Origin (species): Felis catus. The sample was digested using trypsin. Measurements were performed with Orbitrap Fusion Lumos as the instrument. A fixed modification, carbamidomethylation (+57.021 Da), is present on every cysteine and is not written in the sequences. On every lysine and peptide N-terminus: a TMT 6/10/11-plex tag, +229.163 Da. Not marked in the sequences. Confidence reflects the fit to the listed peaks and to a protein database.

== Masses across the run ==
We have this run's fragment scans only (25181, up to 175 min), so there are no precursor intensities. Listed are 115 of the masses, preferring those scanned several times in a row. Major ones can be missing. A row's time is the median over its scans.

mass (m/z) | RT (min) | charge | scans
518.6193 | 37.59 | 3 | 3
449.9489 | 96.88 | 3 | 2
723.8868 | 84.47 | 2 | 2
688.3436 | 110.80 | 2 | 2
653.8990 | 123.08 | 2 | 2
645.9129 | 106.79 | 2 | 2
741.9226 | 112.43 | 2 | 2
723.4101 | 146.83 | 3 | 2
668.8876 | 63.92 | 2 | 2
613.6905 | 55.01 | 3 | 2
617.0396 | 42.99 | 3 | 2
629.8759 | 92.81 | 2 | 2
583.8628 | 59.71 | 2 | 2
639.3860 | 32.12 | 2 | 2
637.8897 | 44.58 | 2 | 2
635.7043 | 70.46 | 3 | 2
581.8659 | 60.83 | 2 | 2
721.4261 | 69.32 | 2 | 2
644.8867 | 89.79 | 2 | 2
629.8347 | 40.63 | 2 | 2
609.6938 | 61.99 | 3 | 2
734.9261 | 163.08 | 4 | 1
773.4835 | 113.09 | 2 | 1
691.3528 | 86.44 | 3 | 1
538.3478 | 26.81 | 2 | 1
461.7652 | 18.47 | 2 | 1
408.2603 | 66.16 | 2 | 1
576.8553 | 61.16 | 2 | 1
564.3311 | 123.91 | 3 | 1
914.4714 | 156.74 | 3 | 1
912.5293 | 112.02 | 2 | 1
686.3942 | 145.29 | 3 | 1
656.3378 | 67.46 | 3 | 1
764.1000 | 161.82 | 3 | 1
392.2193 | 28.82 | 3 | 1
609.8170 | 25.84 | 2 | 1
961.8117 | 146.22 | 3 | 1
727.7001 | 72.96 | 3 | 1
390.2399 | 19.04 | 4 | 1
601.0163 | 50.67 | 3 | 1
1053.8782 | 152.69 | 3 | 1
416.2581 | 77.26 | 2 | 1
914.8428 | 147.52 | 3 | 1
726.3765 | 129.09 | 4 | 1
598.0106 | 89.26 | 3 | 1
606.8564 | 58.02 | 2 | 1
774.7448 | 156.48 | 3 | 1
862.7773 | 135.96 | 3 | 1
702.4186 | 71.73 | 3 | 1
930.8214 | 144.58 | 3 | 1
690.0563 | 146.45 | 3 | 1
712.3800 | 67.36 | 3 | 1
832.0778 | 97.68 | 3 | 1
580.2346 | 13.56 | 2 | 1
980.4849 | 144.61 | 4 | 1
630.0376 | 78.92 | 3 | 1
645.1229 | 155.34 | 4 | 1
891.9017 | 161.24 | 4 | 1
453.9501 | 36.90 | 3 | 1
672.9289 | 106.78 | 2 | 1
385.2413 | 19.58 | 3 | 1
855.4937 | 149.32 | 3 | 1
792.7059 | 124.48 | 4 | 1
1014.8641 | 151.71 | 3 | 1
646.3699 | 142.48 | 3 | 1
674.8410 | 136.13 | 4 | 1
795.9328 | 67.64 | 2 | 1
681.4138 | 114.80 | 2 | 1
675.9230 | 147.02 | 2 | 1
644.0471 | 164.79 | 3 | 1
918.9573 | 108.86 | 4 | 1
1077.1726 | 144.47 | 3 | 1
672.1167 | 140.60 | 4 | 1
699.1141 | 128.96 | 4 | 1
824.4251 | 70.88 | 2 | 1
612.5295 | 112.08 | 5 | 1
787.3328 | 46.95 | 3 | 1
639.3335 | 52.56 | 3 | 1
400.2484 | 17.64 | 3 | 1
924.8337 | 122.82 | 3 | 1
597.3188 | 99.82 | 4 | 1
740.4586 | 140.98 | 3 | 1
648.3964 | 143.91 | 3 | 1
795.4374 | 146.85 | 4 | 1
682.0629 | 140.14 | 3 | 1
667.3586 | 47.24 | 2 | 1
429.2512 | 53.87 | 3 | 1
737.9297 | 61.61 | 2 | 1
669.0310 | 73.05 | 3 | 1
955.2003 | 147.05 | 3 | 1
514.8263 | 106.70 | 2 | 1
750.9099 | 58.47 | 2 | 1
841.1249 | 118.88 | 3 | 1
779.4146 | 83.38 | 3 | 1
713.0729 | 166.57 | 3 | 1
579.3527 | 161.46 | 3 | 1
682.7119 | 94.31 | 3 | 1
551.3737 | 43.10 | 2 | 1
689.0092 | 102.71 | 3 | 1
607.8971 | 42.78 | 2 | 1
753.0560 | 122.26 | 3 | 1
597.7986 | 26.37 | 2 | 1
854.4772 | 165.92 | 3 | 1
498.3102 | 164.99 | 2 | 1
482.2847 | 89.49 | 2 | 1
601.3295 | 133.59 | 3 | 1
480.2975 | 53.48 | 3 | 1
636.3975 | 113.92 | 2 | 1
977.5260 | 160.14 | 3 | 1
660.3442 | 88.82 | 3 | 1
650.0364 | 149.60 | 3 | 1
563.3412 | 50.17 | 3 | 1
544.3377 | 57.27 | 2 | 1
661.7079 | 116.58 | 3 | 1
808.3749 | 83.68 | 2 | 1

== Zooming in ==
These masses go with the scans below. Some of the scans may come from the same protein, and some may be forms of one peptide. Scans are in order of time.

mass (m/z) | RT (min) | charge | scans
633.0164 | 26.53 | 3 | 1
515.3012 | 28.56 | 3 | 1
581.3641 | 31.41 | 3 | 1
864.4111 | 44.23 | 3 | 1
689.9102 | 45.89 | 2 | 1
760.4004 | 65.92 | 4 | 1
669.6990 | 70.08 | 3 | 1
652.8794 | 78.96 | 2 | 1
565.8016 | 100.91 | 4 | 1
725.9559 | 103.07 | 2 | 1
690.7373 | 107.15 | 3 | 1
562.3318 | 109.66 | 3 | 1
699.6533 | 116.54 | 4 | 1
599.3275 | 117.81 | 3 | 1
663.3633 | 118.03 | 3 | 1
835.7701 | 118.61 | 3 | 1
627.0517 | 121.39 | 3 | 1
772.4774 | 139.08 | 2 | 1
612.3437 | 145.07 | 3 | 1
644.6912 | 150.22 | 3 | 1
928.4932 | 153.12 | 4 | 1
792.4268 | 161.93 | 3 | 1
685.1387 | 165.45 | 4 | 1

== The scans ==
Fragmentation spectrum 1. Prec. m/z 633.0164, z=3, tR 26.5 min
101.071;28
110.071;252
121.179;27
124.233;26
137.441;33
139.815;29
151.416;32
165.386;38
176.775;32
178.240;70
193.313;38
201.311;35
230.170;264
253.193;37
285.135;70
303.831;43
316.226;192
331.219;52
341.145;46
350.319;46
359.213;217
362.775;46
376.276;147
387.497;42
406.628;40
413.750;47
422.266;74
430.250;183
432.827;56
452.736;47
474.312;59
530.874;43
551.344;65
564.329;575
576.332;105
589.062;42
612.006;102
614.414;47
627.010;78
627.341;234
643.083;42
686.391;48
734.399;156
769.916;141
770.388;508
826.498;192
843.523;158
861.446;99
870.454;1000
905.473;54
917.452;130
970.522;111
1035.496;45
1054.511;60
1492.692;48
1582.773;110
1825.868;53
Fragment annotation:
376.28: y1 +K
316.23: y3^2 +RV
843.52: y5 +PD
422.27: y5^2
564.33: y7^2 +FH
734.40: y10^2 +PQD
769.92: y11^2 +A
359.21: b1 +E
430.25: b2 +A
770.39: b5 +PQD
917.45: b6 +F
1054.51: b7 +H
614.41: y3-NH3
826.50: y5-NH3
413.75: y5-NH3^2
331.22: a1
627.01: prec-H2O^3
627.34: prec-NH3^3
285.14: internal FH
341.15: internal PQD
101.07: imm. Q
110.07: imm. H
230.17: tag ion
Possible peptides:
- EAPQDFHPDRVK - 99%

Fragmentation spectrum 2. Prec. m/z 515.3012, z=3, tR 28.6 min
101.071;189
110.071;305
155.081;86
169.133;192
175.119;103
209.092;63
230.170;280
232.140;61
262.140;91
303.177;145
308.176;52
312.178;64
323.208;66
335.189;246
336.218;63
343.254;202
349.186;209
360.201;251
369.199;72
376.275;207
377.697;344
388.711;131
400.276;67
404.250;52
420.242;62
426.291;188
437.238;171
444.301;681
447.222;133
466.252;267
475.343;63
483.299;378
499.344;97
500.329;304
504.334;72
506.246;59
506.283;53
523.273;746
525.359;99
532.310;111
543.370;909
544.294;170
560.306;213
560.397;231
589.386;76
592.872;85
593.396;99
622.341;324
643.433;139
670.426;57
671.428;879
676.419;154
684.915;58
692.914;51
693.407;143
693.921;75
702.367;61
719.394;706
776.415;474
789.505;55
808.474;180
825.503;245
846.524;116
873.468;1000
Fragment annotation:
175.12: y1 +R
232.14: y2 +G
369.20: y3 +H
466.25: y4 +P
523.27: y5 +G
262.14: y5^2
622.34: y6 +V
719.39: y7 +P
360.20: y7^2
776.42: y8 +G
388.71: y8^2
873.47: y9 +P
437.24: y9^2
343.25: b1 +I
444.30: b2 +T
543.37: b3 +V
671.43: b4 +Q
825.50: b6 +PG
506.25: y5-NH3
702.37: y7-NH3
426.29: b2-H2O
525.36: b3-H2O
808.47: b6-NH3
643.43: a4
155.08: internal PG
101.07: imm. Q
110.07: imm. H
230.17: tag ion
Possible peptides:
- ITVQPGPVGPHGR - 99%

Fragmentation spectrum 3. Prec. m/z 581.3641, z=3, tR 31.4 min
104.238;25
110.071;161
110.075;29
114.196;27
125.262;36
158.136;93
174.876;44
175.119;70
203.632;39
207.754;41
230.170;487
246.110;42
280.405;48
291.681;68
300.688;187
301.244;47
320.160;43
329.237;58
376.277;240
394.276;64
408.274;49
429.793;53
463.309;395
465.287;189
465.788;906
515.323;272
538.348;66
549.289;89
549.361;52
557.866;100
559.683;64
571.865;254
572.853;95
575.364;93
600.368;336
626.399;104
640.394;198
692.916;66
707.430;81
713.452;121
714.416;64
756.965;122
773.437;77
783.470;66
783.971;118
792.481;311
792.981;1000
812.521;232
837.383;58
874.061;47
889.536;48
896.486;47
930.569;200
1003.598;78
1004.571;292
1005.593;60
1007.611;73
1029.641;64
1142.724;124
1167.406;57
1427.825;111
Fragment annotation:
376.28: y1 +K
463.31: y2 +S
600.37: y3 +H
300.69: y3^2
713.45: y4 +L
812.52: y5 +V
707.43: y8^2 +KED
329.24: b1 +V
408.27: b3^2 +KE
930.57: b4 +D
465.79: b4^2
1029.64: b5 +V
515.32: b5^2
1142.72: b6 +L
571.87: b6^2
640.39: b7^2 +H
291.68: y3-H2O^2
301.24: a1
575.36: prec-H2O^3
110.07: imm. H
230.17: tag ion
Possible peptides:
- VKEDVLHSK - 99%

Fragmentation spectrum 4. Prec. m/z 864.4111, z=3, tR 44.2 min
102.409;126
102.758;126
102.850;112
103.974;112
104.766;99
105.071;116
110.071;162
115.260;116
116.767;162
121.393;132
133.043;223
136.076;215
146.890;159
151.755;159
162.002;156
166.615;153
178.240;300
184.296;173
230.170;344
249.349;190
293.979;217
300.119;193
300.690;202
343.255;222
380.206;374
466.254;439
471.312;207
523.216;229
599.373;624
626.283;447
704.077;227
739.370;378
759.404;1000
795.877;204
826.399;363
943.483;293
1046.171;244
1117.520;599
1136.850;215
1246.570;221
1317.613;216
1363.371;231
Fragment annotation:
466.25: y4
626.28: y5 +C
739.37: y6 +L
826.40: y7 +S
1117.52: y9 +YQ
1246.57: y10 +E
1317.61: y11 +A
343.26: b1 +I
471.31: b2 +Q
599.37: b3 +Q
759.40: b4 +C
943.48: b6 +PS
110.07: imm. H
133.04: imm. C(cam)
136.08: imm. Y
230.17: tag ion
Possible peptides:
- IQQCPSTETAEYQSLCPHGR - 99%

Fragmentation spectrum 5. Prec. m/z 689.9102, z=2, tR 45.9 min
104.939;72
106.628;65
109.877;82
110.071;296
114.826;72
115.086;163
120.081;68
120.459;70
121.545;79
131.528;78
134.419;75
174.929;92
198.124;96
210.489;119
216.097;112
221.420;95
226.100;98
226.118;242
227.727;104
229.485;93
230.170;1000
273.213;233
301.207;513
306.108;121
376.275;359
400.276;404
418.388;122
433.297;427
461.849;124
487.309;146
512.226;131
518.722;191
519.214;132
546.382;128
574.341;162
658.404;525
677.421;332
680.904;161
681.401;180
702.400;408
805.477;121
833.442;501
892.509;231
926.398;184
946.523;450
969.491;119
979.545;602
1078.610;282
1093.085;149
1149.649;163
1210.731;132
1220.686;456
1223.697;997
Fragment annotation:
376.28: y1 +K
433.30: y2 +G
546.38: y3 +I
677.42: y4 +M
805.48: y5 +Q
892.51: y6 +S
979.55: y7 +S
1078.61: y8 +V
301.21: b1 +A
400.28: b2 +V
487.31: b3 +S
574.34: b4 +S
702.40: b5 +Q
833.44: b6 +M
946.52: b7 +I
273.21: a1
680.90: prec-H2O^2
681.40: prec-NH3^2
216.10: internal SQ
230.17: tag ion
Possible peptides:
- AVSSQMIGK - 99%

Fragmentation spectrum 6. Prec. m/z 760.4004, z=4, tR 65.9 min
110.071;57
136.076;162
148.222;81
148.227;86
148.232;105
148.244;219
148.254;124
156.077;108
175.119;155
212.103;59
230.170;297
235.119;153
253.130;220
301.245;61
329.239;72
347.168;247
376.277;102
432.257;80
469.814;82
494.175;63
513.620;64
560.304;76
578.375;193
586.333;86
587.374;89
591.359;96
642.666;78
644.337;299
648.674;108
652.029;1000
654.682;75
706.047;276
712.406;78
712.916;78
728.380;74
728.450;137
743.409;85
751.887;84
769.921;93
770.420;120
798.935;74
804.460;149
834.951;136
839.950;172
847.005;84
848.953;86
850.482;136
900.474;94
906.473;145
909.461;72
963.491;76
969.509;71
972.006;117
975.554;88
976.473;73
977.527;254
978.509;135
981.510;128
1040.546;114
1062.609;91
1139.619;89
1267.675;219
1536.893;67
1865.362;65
Fragment annotation:
175.12: y1 +R
432.26: y4 +VTG
644.34: y6 +PD
743.41: y7 +V
906.47: y8 +Y
469.81: b4^2
591.36: b6^2 +QD
712.41: b8^2 +NQ
769.92: b9^2 +D
513.62: b9^3
848.95: b11^2 +GT
839.95: b11-H2O^2
972.01: b13-H2O^2
110.07: imm. H
136.08: imm. Y
230.17: tag ion
770.42: b9^2+i
Possible peptides:
- KTHIQDNQDGTYTVAYVPDVTGR selected as M+2 - 90%

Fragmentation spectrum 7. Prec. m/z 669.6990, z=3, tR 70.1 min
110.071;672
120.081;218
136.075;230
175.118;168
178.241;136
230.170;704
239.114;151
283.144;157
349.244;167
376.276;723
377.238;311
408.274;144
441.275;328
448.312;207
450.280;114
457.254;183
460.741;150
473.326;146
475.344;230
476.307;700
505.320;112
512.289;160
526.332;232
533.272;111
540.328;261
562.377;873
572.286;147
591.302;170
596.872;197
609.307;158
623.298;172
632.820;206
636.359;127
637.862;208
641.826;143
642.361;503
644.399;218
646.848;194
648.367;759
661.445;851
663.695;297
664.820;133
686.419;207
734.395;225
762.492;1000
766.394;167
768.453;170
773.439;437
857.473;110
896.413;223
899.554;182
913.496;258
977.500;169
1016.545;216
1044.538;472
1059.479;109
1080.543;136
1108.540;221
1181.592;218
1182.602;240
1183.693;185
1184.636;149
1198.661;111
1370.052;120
Fragment annotation:
376.28: y1 +K
475.34: y2 +V
562.38: y3 +S
661.45: y4 +V
762.49: y5 +T
899.55: y6 +H
450.28: y6^2
766.39: y12^2
377.24: b1 +F
476.31: b2 +V
644.40: b4 +PA
773.44: b5 +E
977.50: b7 +M[+15.9949]G
1108.54: b8 +M
623.30: b9^2 +H
441.28: y6-H2O^2
734.40: y12-CH4SO^2
913.50: b7-CH4SO
1044.54: b8-CH4SO
1181.59: b9-CH4SO
664.82: b10-H2O^2
349.24: a1
448.31: a2
1080.54: a8
648.37: prec-CH4SO^3
663.70: prec-H2O^3
239.11: internal HT
110.07: imm. H
120.08: imm. F
230.17: tag ion
1182.60: b9-CH4SO+i
Possible peptides:
- FVPAEM[+15.9949]GMHTVSVK - 98%

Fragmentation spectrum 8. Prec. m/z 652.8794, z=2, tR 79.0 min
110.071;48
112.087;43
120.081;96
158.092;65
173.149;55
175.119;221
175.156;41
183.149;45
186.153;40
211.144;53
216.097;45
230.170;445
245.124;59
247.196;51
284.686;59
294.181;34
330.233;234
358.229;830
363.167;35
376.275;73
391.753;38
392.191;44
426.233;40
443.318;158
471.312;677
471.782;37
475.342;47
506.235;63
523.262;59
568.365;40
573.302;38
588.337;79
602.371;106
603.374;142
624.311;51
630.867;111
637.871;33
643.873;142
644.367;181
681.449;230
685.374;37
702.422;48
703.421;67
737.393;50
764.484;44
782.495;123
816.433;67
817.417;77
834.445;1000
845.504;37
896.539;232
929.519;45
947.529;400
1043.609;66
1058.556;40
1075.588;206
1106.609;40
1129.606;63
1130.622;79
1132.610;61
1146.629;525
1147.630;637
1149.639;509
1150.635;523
Fragment annotation:
175.12: y1 +R
523.26: y4 +NFS
624.31: y5 +T
737.39: y6 +I
834.45: y7 +P
947.53: y8 +L
358.23: b1 +Q
471.31: b2 +L
568.37: b3 +P
681.45: b4 +I
782.50: b5 +T
896.54: b6 +N
1043.61: b7 +F
158.09: y1-NH3
245.12: y2-NH3
392.19: y3-NH3
506.24: y4-NH3
816.43: y7-H2O
817.42: y7-NH3
929.52: y8-H2O
764.48: b5-H2O
330.23: a1
443.32: a2
643.87: prec-H2O^2
644.37: prec-NH3^2
183.15: internal LP-CO
211.14: internal LP
216.10: internal TN
363.17: internal TNF
426.23: internal PITN
573.30: internal PITNF
112.09: imm. R-NH3
120.08: imm. F
230.17: tag ion
Possible peptides:
- QLPITNFSR - 99%

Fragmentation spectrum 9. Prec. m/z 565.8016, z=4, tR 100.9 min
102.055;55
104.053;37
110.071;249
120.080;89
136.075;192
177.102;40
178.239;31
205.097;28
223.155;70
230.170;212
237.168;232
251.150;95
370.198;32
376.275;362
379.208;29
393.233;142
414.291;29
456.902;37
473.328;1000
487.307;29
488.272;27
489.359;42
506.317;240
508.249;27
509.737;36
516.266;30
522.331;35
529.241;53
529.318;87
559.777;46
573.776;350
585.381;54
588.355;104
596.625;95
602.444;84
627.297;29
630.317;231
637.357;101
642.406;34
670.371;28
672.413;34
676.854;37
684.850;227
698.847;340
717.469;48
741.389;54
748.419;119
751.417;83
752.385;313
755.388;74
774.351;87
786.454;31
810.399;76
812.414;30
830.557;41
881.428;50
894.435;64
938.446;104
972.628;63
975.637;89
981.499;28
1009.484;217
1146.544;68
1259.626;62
Fragment annotation:
376.28: y1 +K
473.33: y2 +P
237.17: y2^2
588.36: y3 +D
751.42: y4 +Y
812.41: y12^2
393.23: b1 +Y
506.32: b2 +L
637.36: b3 +M
752.39: b4 +D
881.43: b5 +E
938.45: b6 +G
1009.48: b7 +A
1146.54: b8 +H
573.78: b8^2
1259.63: b9 +L
630.32: b9^2
698.85: b10^2 +H
755.39: b11^2 +I
894.44: b13^2 +YD
596.63: b13^3
223.16: internal HL-CO
251.15: internal HL
379.21: internal GAHL
529.24: internal HIYD
102.06: imm. E
104.05: imm. M
110.07: imm. H
136.08: imm. Y
230.17: tag ion
Possible peptides:
- YLMDEGAHLHIYDPK - 99%

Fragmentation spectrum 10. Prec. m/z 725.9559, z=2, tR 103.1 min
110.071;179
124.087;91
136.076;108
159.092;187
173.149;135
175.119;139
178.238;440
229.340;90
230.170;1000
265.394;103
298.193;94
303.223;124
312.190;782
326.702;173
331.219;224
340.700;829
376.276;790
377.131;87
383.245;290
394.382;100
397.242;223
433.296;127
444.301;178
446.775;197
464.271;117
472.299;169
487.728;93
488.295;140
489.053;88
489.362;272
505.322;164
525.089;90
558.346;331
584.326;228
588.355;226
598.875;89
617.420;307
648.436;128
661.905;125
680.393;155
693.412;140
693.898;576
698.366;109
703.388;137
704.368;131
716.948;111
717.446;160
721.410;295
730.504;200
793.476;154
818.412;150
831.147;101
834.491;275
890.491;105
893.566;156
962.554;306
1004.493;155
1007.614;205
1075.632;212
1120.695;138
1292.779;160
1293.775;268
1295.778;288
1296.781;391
Fragment annotation:
376.28: y1 +K
489.36: y2 +L
617.42: y3 +Q
730.50: y4 +I
893.57: y5 +Y
1007.61: y6 +N
1120.70: y7 +I
331.22: b1 +T
444.30: b2 +I
558.35: b3 +N
721.41: b4 +Y
834.49: b5 +I
962.55: b6 +Q
1075.63: b7 +L
303.22: a1
693.41: a4
716.95: prec-H2O^2
717.45: prec-NH3^2
136.08: imm. Y
230.17: tag ion
Possible peptides:
- TINYIQLK - 99%

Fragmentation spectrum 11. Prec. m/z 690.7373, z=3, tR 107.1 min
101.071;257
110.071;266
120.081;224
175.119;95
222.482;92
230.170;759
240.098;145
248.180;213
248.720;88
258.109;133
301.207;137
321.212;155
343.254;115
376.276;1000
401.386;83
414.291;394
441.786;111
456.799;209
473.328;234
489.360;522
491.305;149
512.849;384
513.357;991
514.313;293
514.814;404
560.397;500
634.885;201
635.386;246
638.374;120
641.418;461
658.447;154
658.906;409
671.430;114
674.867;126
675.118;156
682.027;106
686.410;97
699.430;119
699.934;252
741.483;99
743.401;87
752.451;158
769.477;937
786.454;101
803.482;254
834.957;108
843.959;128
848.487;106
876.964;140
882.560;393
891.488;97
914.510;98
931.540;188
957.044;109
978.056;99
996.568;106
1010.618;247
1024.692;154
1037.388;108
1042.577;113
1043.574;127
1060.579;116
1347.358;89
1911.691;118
Fragment annotation:
376.28: y1 +K
489.36: y2 +L
560.40: y3 +A
803.48: y5 +NE
931.54: y6 +Q
1060.58: y7 +E
301.21: b1 +A
414.29: b2 +L
513.36: b3 +V
641.42: b4 +Q
769.48: b5 +Q
882.56: b6 +L
1010.62: b7 +Q
671.43: y4-H2O
786.45: y5-NH3
914.51: y6-NH3
1042.58: y7-H2O
752.45: b5-NH3
741.48: a5
240.10: internal QE-H2O
258.11: internal QE
101.07: imm. Q
230.17: tag ion
1043.57: y7-H2O+i
Possible peptides:
- ALVQQLQEQNEALK - 99%

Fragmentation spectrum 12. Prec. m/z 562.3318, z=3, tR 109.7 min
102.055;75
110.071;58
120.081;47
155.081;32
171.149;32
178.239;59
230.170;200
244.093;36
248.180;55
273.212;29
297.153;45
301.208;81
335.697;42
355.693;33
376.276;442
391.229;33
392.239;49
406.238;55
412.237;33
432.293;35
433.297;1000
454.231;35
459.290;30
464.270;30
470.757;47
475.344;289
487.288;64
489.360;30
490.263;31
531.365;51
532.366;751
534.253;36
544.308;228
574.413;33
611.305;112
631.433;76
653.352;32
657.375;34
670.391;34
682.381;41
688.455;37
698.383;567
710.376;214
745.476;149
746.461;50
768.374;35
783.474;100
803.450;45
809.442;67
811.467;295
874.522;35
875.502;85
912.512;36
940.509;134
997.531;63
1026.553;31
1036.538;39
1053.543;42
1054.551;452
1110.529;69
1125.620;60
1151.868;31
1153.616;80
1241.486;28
Fragment annotation:
376.28: y1 +K
433.30: y2 +G
532.37: y3 +V
631.43: y4 +V
688.46: y5 +G
745.48: y6 +G
874.52: y7 +E
301.21: b1 +A
487.29: b2 +W
544.31: b3 +G
698.38: b5 +PG
811.47: b6 +L
940.51: b7 +E
997.53: b8 +G
1054.55: b9 +G
1153.62: b10 +V
1036.54: b9-H2O
273.21: a1
459.29: a2
670.39: a5
783.47: a6
912.51: a7
1026.55: a9
1125.62: a10
155.08: internal GP
244.09: internal EGG
454.23: internal PGLEG
102.06: imm. E
230.17: tag ion
Possible peptides:
- AWGPGLEGGVVGK - 99%

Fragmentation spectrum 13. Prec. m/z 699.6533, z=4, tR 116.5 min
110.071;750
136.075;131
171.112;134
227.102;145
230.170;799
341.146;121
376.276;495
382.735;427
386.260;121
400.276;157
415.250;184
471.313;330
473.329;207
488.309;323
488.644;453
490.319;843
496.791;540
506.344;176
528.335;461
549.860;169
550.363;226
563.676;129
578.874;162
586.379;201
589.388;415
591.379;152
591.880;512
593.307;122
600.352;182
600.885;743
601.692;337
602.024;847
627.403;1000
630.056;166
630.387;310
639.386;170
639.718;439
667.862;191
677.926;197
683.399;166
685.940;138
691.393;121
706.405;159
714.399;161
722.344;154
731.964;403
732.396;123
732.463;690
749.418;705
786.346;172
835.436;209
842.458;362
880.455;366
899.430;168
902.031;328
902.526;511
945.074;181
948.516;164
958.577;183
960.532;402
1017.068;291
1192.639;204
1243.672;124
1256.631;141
Fragment annotation:
376.28: y1 +K
490.32: y2 +N
589.39: y3 +V
749.42: y4 +C
880.46: y5 +M
902.53: y11^2
415.25: b2 +QG
528.34: b3 +I
627.40: b4 +V
382.74: b5^2 +H
496.79: b7^2 +LD
731.96: b9^2 +LK
488.31: b9^3
563.68: b11^3 +PE
902.03: b12^2 +N
601.69: b12^3
958.58: b13^2 +I
639.39: b13^3
732.40: y4-NH3
171.11: internal GI
227.10: internal PE
341.15: internal PEN
586.38: internal DLK
110.07: imm. H
230.17: tag ion
488.64: b9^3+i
732.46: b9^2+i
Possible peptides:
- QGIVHLDLKPENIMCVNK - 99%

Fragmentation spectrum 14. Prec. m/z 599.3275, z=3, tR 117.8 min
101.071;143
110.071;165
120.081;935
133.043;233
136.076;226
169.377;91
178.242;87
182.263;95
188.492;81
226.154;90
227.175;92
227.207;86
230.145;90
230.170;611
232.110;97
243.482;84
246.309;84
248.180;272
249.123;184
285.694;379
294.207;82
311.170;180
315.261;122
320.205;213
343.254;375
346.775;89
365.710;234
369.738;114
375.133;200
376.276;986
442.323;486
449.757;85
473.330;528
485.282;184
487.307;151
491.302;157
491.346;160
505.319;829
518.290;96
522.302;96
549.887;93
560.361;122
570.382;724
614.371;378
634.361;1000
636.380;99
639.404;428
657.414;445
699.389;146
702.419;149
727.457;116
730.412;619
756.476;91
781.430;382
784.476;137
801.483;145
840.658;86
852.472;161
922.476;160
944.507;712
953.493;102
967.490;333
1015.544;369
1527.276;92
Fragment annotation:
376.28: y1 +K
505.32: y2 +E
634.36: y3 +E
781.43: y4 +F
852.47: y5 +A
967.49: y6 +D
343.25: b1 +L
442.32: b2 +V
570.38: b3 +Q
730.41: b4 +C
944.51: b6 +VD
1015.54: b7 +A
487.31: y2-H2O
315.26: a1
702.42: a4
375.13: internal CVD
101.07: imm. Q
120.08: imm. F
133.04: imm. C(cam)
230.17: tag ion
Possible peptides:
- LVQCVDAFEEK - 99%

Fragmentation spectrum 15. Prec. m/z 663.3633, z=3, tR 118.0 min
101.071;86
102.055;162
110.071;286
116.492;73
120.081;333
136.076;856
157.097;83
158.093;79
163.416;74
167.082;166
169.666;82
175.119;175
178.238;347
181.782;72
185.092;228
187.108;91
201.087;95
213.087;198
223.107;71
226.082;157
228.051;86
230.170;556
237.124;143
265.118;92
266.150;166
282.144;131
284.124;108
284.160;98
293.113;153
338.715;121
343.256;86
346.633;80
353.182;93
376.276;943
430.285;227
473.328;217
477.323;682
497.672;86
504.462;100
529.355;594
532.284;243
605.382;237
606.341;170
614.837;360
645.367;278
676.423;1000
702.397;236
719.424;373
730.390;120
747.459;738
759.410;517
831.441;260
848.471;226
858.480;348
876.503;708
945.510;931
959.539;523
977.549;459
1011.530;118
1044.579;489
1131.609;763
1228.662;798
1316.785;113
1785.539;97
Fragment annotation:
376.28: y1 +K
477.32: y2 +T
605.38: y3 +Q
719.42: y4 +N
848.47: y5 +E
1011.53: y6 +Y
343.26: b1 +L
430.29: b2 +S
529.36: b3 +V
676.42: b4 +F
747.46: b5 +A
876.50: b6 +E
977.55: b7 +T
702.40: y4-NH3
831.44: y5-NH3
959.54: b7-H2O
187.11: internal SV
201.09: internal AE
237.12: internal TY-CO
265.12: internal TY
293.11: internal YE
101.07: imm. Q
102.06: imm. E
120.08: imm. F
136.08: imm. Y
230.17: tag ion
Possible peptides:
- LSVFAETYENQTK - 99%

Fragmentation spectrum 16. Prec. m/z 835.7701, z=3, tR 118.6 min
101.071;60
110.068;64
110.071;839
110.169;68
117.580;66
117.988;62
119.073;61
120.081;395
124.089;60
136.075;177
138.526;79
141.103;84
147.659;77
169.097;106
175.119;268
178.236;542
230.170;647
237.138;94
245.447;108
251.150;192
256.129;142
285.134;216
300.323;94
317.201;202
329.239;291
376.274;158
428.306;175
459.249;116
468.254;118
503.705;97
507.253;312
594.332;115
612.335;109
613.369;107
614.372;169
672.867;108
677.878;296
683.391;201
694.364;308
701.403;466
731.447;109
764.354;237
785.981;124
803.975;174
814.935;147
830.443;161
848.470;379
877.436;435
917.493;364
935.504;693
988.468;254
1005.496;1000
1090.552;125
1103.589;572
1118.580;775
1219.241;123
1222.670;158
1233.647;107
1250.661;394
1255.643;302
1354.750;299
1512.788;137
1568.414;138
Fragment annotation:
175.12: y1 +R
507.25: y5
764.35: y7 +QE
877.44: y8 +L
1005.50: y9 +Q
1118.58: y10 +L
1255.64: y11 +H
329.24: b1 +V
428.31: b2 +V
614.37: b4 +GE
701.40: b5 +S
848.47: b6 +F
935.50: b7 +S
1103.59: b9 +PA
1250.66: b10 +F
694.36: b11^2 +H
814.94: b13^2 +LQ
988.47: y9-NH3
683.39: b5-H2O
917.49: b7-H2O
1222.67: a10
141.10: internal PA-CO
169.10: internal PA
251.15: internal HL
256.13: internal SPA
285.13: internal FH
101.07: imm. Q
110.07: imm. H
120.08: imm. F
230.17: tag ion
Possible peptides:
- VVGESFSPAFHLQLQESTGSR - 99%

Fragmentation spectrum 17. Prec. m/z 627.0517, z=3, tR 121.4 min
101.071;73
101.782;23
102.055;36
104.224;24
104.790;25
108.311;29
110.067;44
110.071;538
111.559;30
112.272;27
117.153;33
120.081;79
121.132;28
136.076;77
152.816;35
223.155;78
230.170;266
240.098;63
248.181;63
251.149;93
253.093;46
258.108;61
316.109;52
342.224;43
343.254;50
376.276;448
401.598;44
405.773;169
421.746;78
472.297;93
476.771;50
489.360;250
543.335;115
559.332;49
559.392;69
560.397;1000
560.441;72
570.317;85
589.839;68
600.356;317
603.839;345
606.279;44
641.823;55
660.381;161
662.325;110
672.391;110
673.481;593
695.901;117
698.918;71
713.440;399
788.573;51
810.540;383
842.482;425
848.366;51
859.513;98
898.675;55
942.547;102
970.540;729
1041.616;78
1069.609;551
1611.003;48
Fragment annotation:
376.28: y1 +K
489.36: y2 +L
560.40: y3 +A
673.48: y4 +L
810.54: y5 +H
405.77: y5^2
343.25: b1 +L
472.30: b2 +E
543.34: b3 +A
600.36: b4 +G
713.44: b5 +L
842.48: b6 +E
970.54: b7 +Q
1069.61: b8 +V
603.84: b9^2 +H
660.38: b10^2 +L
695.90: b11^2 +A
942.55: a7
1041.62: a8
223.16: internal HL-CO
240.10: internal EQ-H2O
251.15: internal HL
258.11: internal EQ
101.07: imm. Q
102.06: imm. E
110.07: imm. H
230.17: tag ion
Possible peptides:
- LEAGLEQVHLALK - 99%

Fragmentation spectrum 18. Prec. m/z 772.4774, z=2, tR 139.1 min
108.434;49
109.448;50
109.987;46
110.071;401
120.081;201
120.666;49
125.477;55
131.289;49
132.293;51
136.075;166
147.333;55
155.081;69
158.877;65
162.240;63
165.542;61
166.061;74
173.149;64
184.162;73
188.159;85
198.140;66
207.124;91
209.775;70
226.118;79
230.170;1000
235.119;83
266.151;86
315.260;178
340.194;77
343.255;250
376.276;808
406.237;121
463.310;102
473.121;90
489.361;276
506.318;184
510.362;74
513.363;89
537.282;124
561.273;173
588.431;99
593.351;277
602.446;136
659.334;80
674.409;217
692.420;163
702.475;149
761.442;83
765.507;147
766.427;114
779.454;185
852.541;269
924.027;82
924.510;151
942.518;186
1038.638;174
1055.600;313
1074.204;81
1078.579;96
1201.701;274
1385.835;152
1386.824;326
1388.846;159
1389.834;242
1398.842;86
Fragment annotation:
376.28: y1 +K
489.36: y2 +L
602.45: y3 +L
765.51: y4 +Y
852.54: y5 +S
1038.64: y7 +SV
1201.70: y8 +Y
343.26: b1 +L
506.32: b2 +Y
593.35: b3 +S
692.42: b4 +V
779.45: b5 +S
942.52: b6 +Y
1055.60: b7 +L
674.41: b4-H2O
761.44: b5-H2O
924.51: b6-H2O
315.26: a1
136.08: imm. Y
230.17: tag ion
Possible peptides:
- LYSVSYLLK - 99%

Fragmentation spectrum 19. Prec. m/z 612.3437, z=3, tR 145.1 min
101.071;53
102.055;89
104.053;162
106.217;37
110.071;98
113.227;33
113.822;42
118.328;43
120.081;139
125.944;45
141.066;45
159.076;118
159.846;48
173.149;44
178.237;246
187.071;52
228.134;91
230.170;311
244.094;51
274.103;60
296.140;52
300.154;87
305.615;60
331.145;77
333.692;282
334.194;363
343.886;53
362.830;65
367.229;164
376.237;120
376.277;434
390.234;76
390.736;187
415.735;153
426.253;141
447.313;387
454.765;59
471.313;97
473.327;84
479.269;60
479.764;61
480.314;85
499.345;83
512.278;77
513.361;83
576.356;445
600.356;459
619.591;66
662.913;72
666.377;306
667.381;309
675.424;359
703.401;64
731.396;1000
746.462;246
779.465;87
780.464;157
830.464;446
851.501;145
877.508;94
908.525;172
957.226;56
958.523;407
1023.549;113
Fragment annotation:
376.28: y1 +K
447.31: y2 +A
576.36: y3 +E
675.42: y4 +V
746.46: y5 +A
877.51: y6 +M
471.31: b3 +GAL
600.36: b4 +E
731.40: b5 +M
830.46: b6 +V
958.52: b7 +Q
703.40: a5
228.13: internal VQ
300.15: internal AVE
331.15: internal QMA
101.07: imm. Q
102.06: imm. E
104.05: imm. M
230.17: tag ion
Possible peptides:
- GALEMVQMAVEAK - 99%

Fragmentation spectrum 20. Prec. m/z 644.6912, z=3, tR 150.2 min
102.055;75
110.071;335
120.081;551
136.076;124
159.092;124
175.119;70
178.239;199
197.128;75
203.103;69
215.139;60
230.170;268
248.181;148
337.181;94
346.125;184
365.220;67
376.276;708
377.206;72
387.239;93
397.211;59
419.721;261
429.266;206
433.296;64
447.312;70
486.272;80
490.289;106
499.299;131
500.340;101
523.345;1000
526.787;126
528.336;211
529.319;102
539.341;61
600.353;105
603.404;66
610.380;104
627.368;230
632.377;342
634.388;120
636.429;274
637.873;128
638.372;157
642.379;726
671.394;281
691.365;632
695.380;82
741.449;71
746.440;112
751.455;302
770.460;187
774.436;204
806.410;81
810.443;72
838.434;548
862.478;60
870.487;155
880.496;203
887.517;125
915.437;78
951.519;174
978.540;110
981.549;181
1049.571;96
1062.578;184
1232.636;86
Fragment annotation:
376.28: y1 +K
523.35: y2 +F
636.43: y3 +L
751.46: y4 +D
880.50: y5 +E
981.55: y6 +T
377.21: b1 +M[+15.9949]
490.29: b2 +L
691.37: b4 +SN
838.43: b5 +F
951.52: b6 +L
627.37: b4-CH4SO
774.44: b5-CH4SO
887.52: b6-CH4SO
1232.64: b9-CH4SO
810.44: a5
346.13: internal TED
102.06: imm. E
120.08: imm. F
230.17: tag ion
Possible peptides:
- M[+15.9949]LSNFLTEDLFK - 99%

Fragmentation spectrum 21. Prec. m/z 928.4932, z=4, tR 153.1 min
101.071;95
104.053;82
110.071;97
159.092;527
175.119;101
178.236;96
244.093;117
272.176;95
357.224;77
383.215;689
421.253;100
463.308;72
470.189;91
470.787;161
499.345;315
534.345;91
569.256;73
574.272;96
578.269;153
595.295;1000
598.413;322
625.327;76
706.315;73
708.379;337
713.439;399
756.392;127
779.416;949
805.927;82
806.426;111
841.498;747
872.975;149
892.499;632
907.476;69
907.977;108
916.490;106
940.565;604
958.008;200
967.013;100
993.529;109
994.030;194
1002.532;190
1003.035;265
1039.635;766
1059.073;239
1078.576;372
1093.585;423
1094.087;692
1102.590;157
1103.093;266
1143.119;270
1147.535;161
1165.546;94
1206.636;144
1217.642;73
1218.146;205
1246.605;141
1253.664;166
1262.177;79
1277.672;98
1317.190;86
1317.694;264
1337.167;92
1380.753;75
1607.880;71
Fragment annotation:
175.12: y1 +R
383.22: y3 +HA
595.30: y5 +PD
708.38: y6 +I
779.42: y7 +A
892.50: y8 +L
1078.58: y9 +W
1206.64: y10 +Q
1277.67: y11 +A
499.35: b3 +VGI
598.41: b4 +V
713.44: b5 +D
841.50: b6 +Q
940.57: b7 +V
1039.64: b8 +V
1380.75: b11 +PED
1607.88: b13 +QV
872.98: b14^2 +H
916.49: b15^2 +S
967.01: b16^2 +T
1002.53: b17^2 +A
1059.07: b18^2 +L
1102.59: b19^2 +S
1217.64: b21^2 +VM
1317.19: b23^2 +AQ
578.27: y5-NH3
907.98: b15-NH3^2
958.01: b16-H2O^2
993.53: b17-H2O^2
1093.59: b19-H2O^2
1094.09: b19-NH3^2
1143.12: b20-H2O^2
244.09: internal DQ
470.19: internal PEDQ
569.26: internal PEDQV
706.32: internal PEDQVH
101.07: imm. Q
104.05: imm. M
110.07: imm. H
159.09: imm. W
994.03: b17-H2O^2+i
1003.04: b17^2+i
1103.09: b19^2+i
1218.15: b21^2+i
1317.69: b23^2+i
Possible peptides:
- VGIVDQVVPEDQVHSTALSVMAQWLAIPDHAR - 99%

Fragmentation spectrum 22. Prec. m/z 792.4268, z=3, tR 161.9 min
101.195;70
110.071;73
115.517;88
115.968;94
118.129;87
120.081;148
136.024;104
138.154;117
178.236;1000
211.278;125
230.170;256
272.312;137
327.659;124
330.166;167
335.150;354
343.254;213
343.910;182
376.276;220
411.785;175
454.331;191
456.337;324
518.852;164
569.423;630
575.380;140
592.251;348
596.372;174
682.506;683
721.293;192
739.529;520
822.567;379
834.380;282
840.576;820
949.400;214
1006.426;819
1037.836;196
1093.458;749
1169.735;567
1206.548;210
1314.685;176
Fragment annotation:
335.15: y2 +CR
592.25: y4 +QE
721.29: y5 +E
834.38: y6 +L
949.40: y7 +D
1006.43: y8 +G
1093.46: y9 +S
1206.55: y10 +L
343.25: b1 +L
456.34: b2 +L
569.42: b3 +L
682.51: b4 +L
739.53: b5 +G
840.58: b6 +T
1169.74: b9 +LTD
822.57: b6-H2O
330.17: internal LTD
230.17: tag ion
Possible peptides:
- LLLLGTLTDLSGDLEQECR - 99%

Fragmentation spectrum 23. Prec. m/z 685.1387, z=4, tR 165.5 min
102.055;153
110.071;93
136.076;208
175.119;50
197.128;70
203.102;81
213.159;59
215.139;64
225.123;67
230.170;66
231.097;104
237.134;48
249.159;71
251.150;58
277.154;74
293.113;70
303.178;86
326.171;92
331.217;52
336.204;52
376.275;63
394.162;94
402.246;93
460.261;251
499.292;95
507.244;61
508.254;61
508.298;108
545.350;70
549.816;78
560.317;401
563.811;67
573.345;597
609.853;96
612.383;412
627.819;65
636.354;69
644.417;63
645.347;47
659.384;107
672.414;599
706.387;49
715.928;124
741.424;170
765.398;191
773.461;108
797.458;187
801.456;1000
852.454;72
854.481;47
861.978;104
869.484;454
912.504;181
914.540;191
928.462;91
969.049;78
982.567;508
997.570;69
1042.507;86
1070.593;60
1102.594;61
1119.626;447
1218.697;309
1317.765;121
Fragment annotation:
175.12: y1 +R
303.18: y3 +AG
402.25: y4 +V
612.38: y6 +PL
741.42: y7 +E
869.48: y8 +Q
982.57: y9 +L
1119.63: y10 +H
560.32: y10^2
1218.70: y11 +V
609.85: y11^2
1317.77: y12 +V
659.38: y12^2
715.93: y13^2 +L
797.46: y14^2 +Y
861.98: y15^2 +E
912.50: y16^2 +T
969.05: y17^2 +L
331.22: b1 +T
460.26: b2 +E
573.35: b3 +L
672.41: b4 +V
801.46: b5 +E
914.54: b6 +L
852.45: y8-NH3
1102.59: y10-NH3
997.57: b7-H2O
545.35: a3
644.42: a4
773.46: a5
197.13: internal LT-H2O
203.10: internal TE-CO
213.16: internal LV
215.14: internal LT
231.10: internal TE
237.13: internal VH
249.16: internal YL-CO
251.15: internal HL
277.15: internal YL
293.11: internal EY
336.20: internal VVH
394.16: internal TEY
507.24: internal LTEY
508.25: internal HLQE
102.06: imm. E
110.07: imm. H
136.08: imm. Y
230.17: tag ion
Possible peptides:
- TELVELTEYLVVHLQEPLVAGR - 99%

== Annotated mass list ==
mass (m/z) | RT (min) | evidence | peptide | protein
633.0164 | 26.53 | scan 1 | EAPQDFHPDRVK | FLNA
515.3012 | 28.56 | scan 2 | ITVQPGPVGPHGR | COL4A2
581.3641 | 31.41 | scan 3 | VKEDVLHSK | LRPAP1
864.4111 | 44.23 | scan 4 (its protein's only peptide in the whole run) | IQQCPSTETAEYQSLCPHGR | LTBP4 (rests on one peptide)
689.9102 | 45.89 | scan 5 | AVSSQMIGK | SUCLA2
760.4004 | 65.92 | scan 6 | KTHIQDNQDGTYTVAYVPDVTGR selected as M+2 | FLNA
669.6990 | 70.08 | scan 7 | FVPAEM[+15.9949]GMHTVSVK | FLNA
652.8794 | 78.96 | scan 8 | QLPITNFSR | FLNA
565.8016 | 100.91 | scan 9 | YLMDEGAHLHIYDPK | UGDH
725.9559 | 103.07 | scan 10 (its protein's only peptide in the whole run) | TINYIQLK | TWF2 (rests on one peptide)
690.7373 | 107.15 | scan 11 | ALVQQLQEQNEALK | FYCO1
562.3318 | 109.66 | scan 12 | AWGPGLEGGVVGK | FLNA
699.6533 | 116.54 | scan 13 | QGIVHLDLKPENIMCVNK | MYLK
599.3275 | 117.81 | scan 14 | LVQCVDAFEEK | MYLK
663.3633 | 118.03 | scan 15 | LSVFAETYENQTK | DYSF
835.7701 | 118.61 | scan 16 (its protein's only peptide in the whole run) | VVGESFSPAFHLQLQESTGSR | SPTLC1 (rests on one peptide)
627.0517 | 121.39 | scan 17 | LEAGLEQVHLALK | DYSF
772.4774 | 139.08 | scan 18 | LYSVSYLLK | FLNA
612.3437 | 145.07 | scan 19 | GALEMVQMAVEAK | TRAPPC3
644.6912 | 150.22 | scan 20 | M[+15.9949]LSNFLTEDLFK | ANPEP
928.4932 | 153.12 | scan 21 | VGIVDQVVPEDQVHSTALSVMAQWLAIPDHAR | ECI1
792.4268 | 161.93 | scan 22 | LLLLGTLTDLSGDLEQECR | CTC1
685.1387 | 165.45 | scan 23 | TELVELTEYLVVHLQEPLVAGR | ANPEP

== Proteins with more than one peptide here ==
- Scans 1, 6, 7, 8, 12 and 18: 6 peptides of Calponin-homology (CH) domain-containing protein (FLNA, A0ABI7VSR4). These scans cover residues 182-190, 581-593, 665-676, 1593-1615, 2202-2215 and 2613-2621 of its 2647 residues.
- Scans 13 and 14: 2 peptides of Myosin light chain kinase, smooth muscle (MYLK, A0ABI7XTJ0). These scans cover residues 1652-1662 and 1710-1727 of its 2047 residues.
- Scans 15 and 17: 2 peptides of C2 domain-containing protein (DYSF, A0ABI7XT33). These scans cover residues 705-717 and 895-907 of its 2121 residues.
- Scans 20 and 23: 2 peptides of Aminopeptidase N (ANPEP, P79171). These scans cover residues 152-173 and 485-496 of its 967 residues.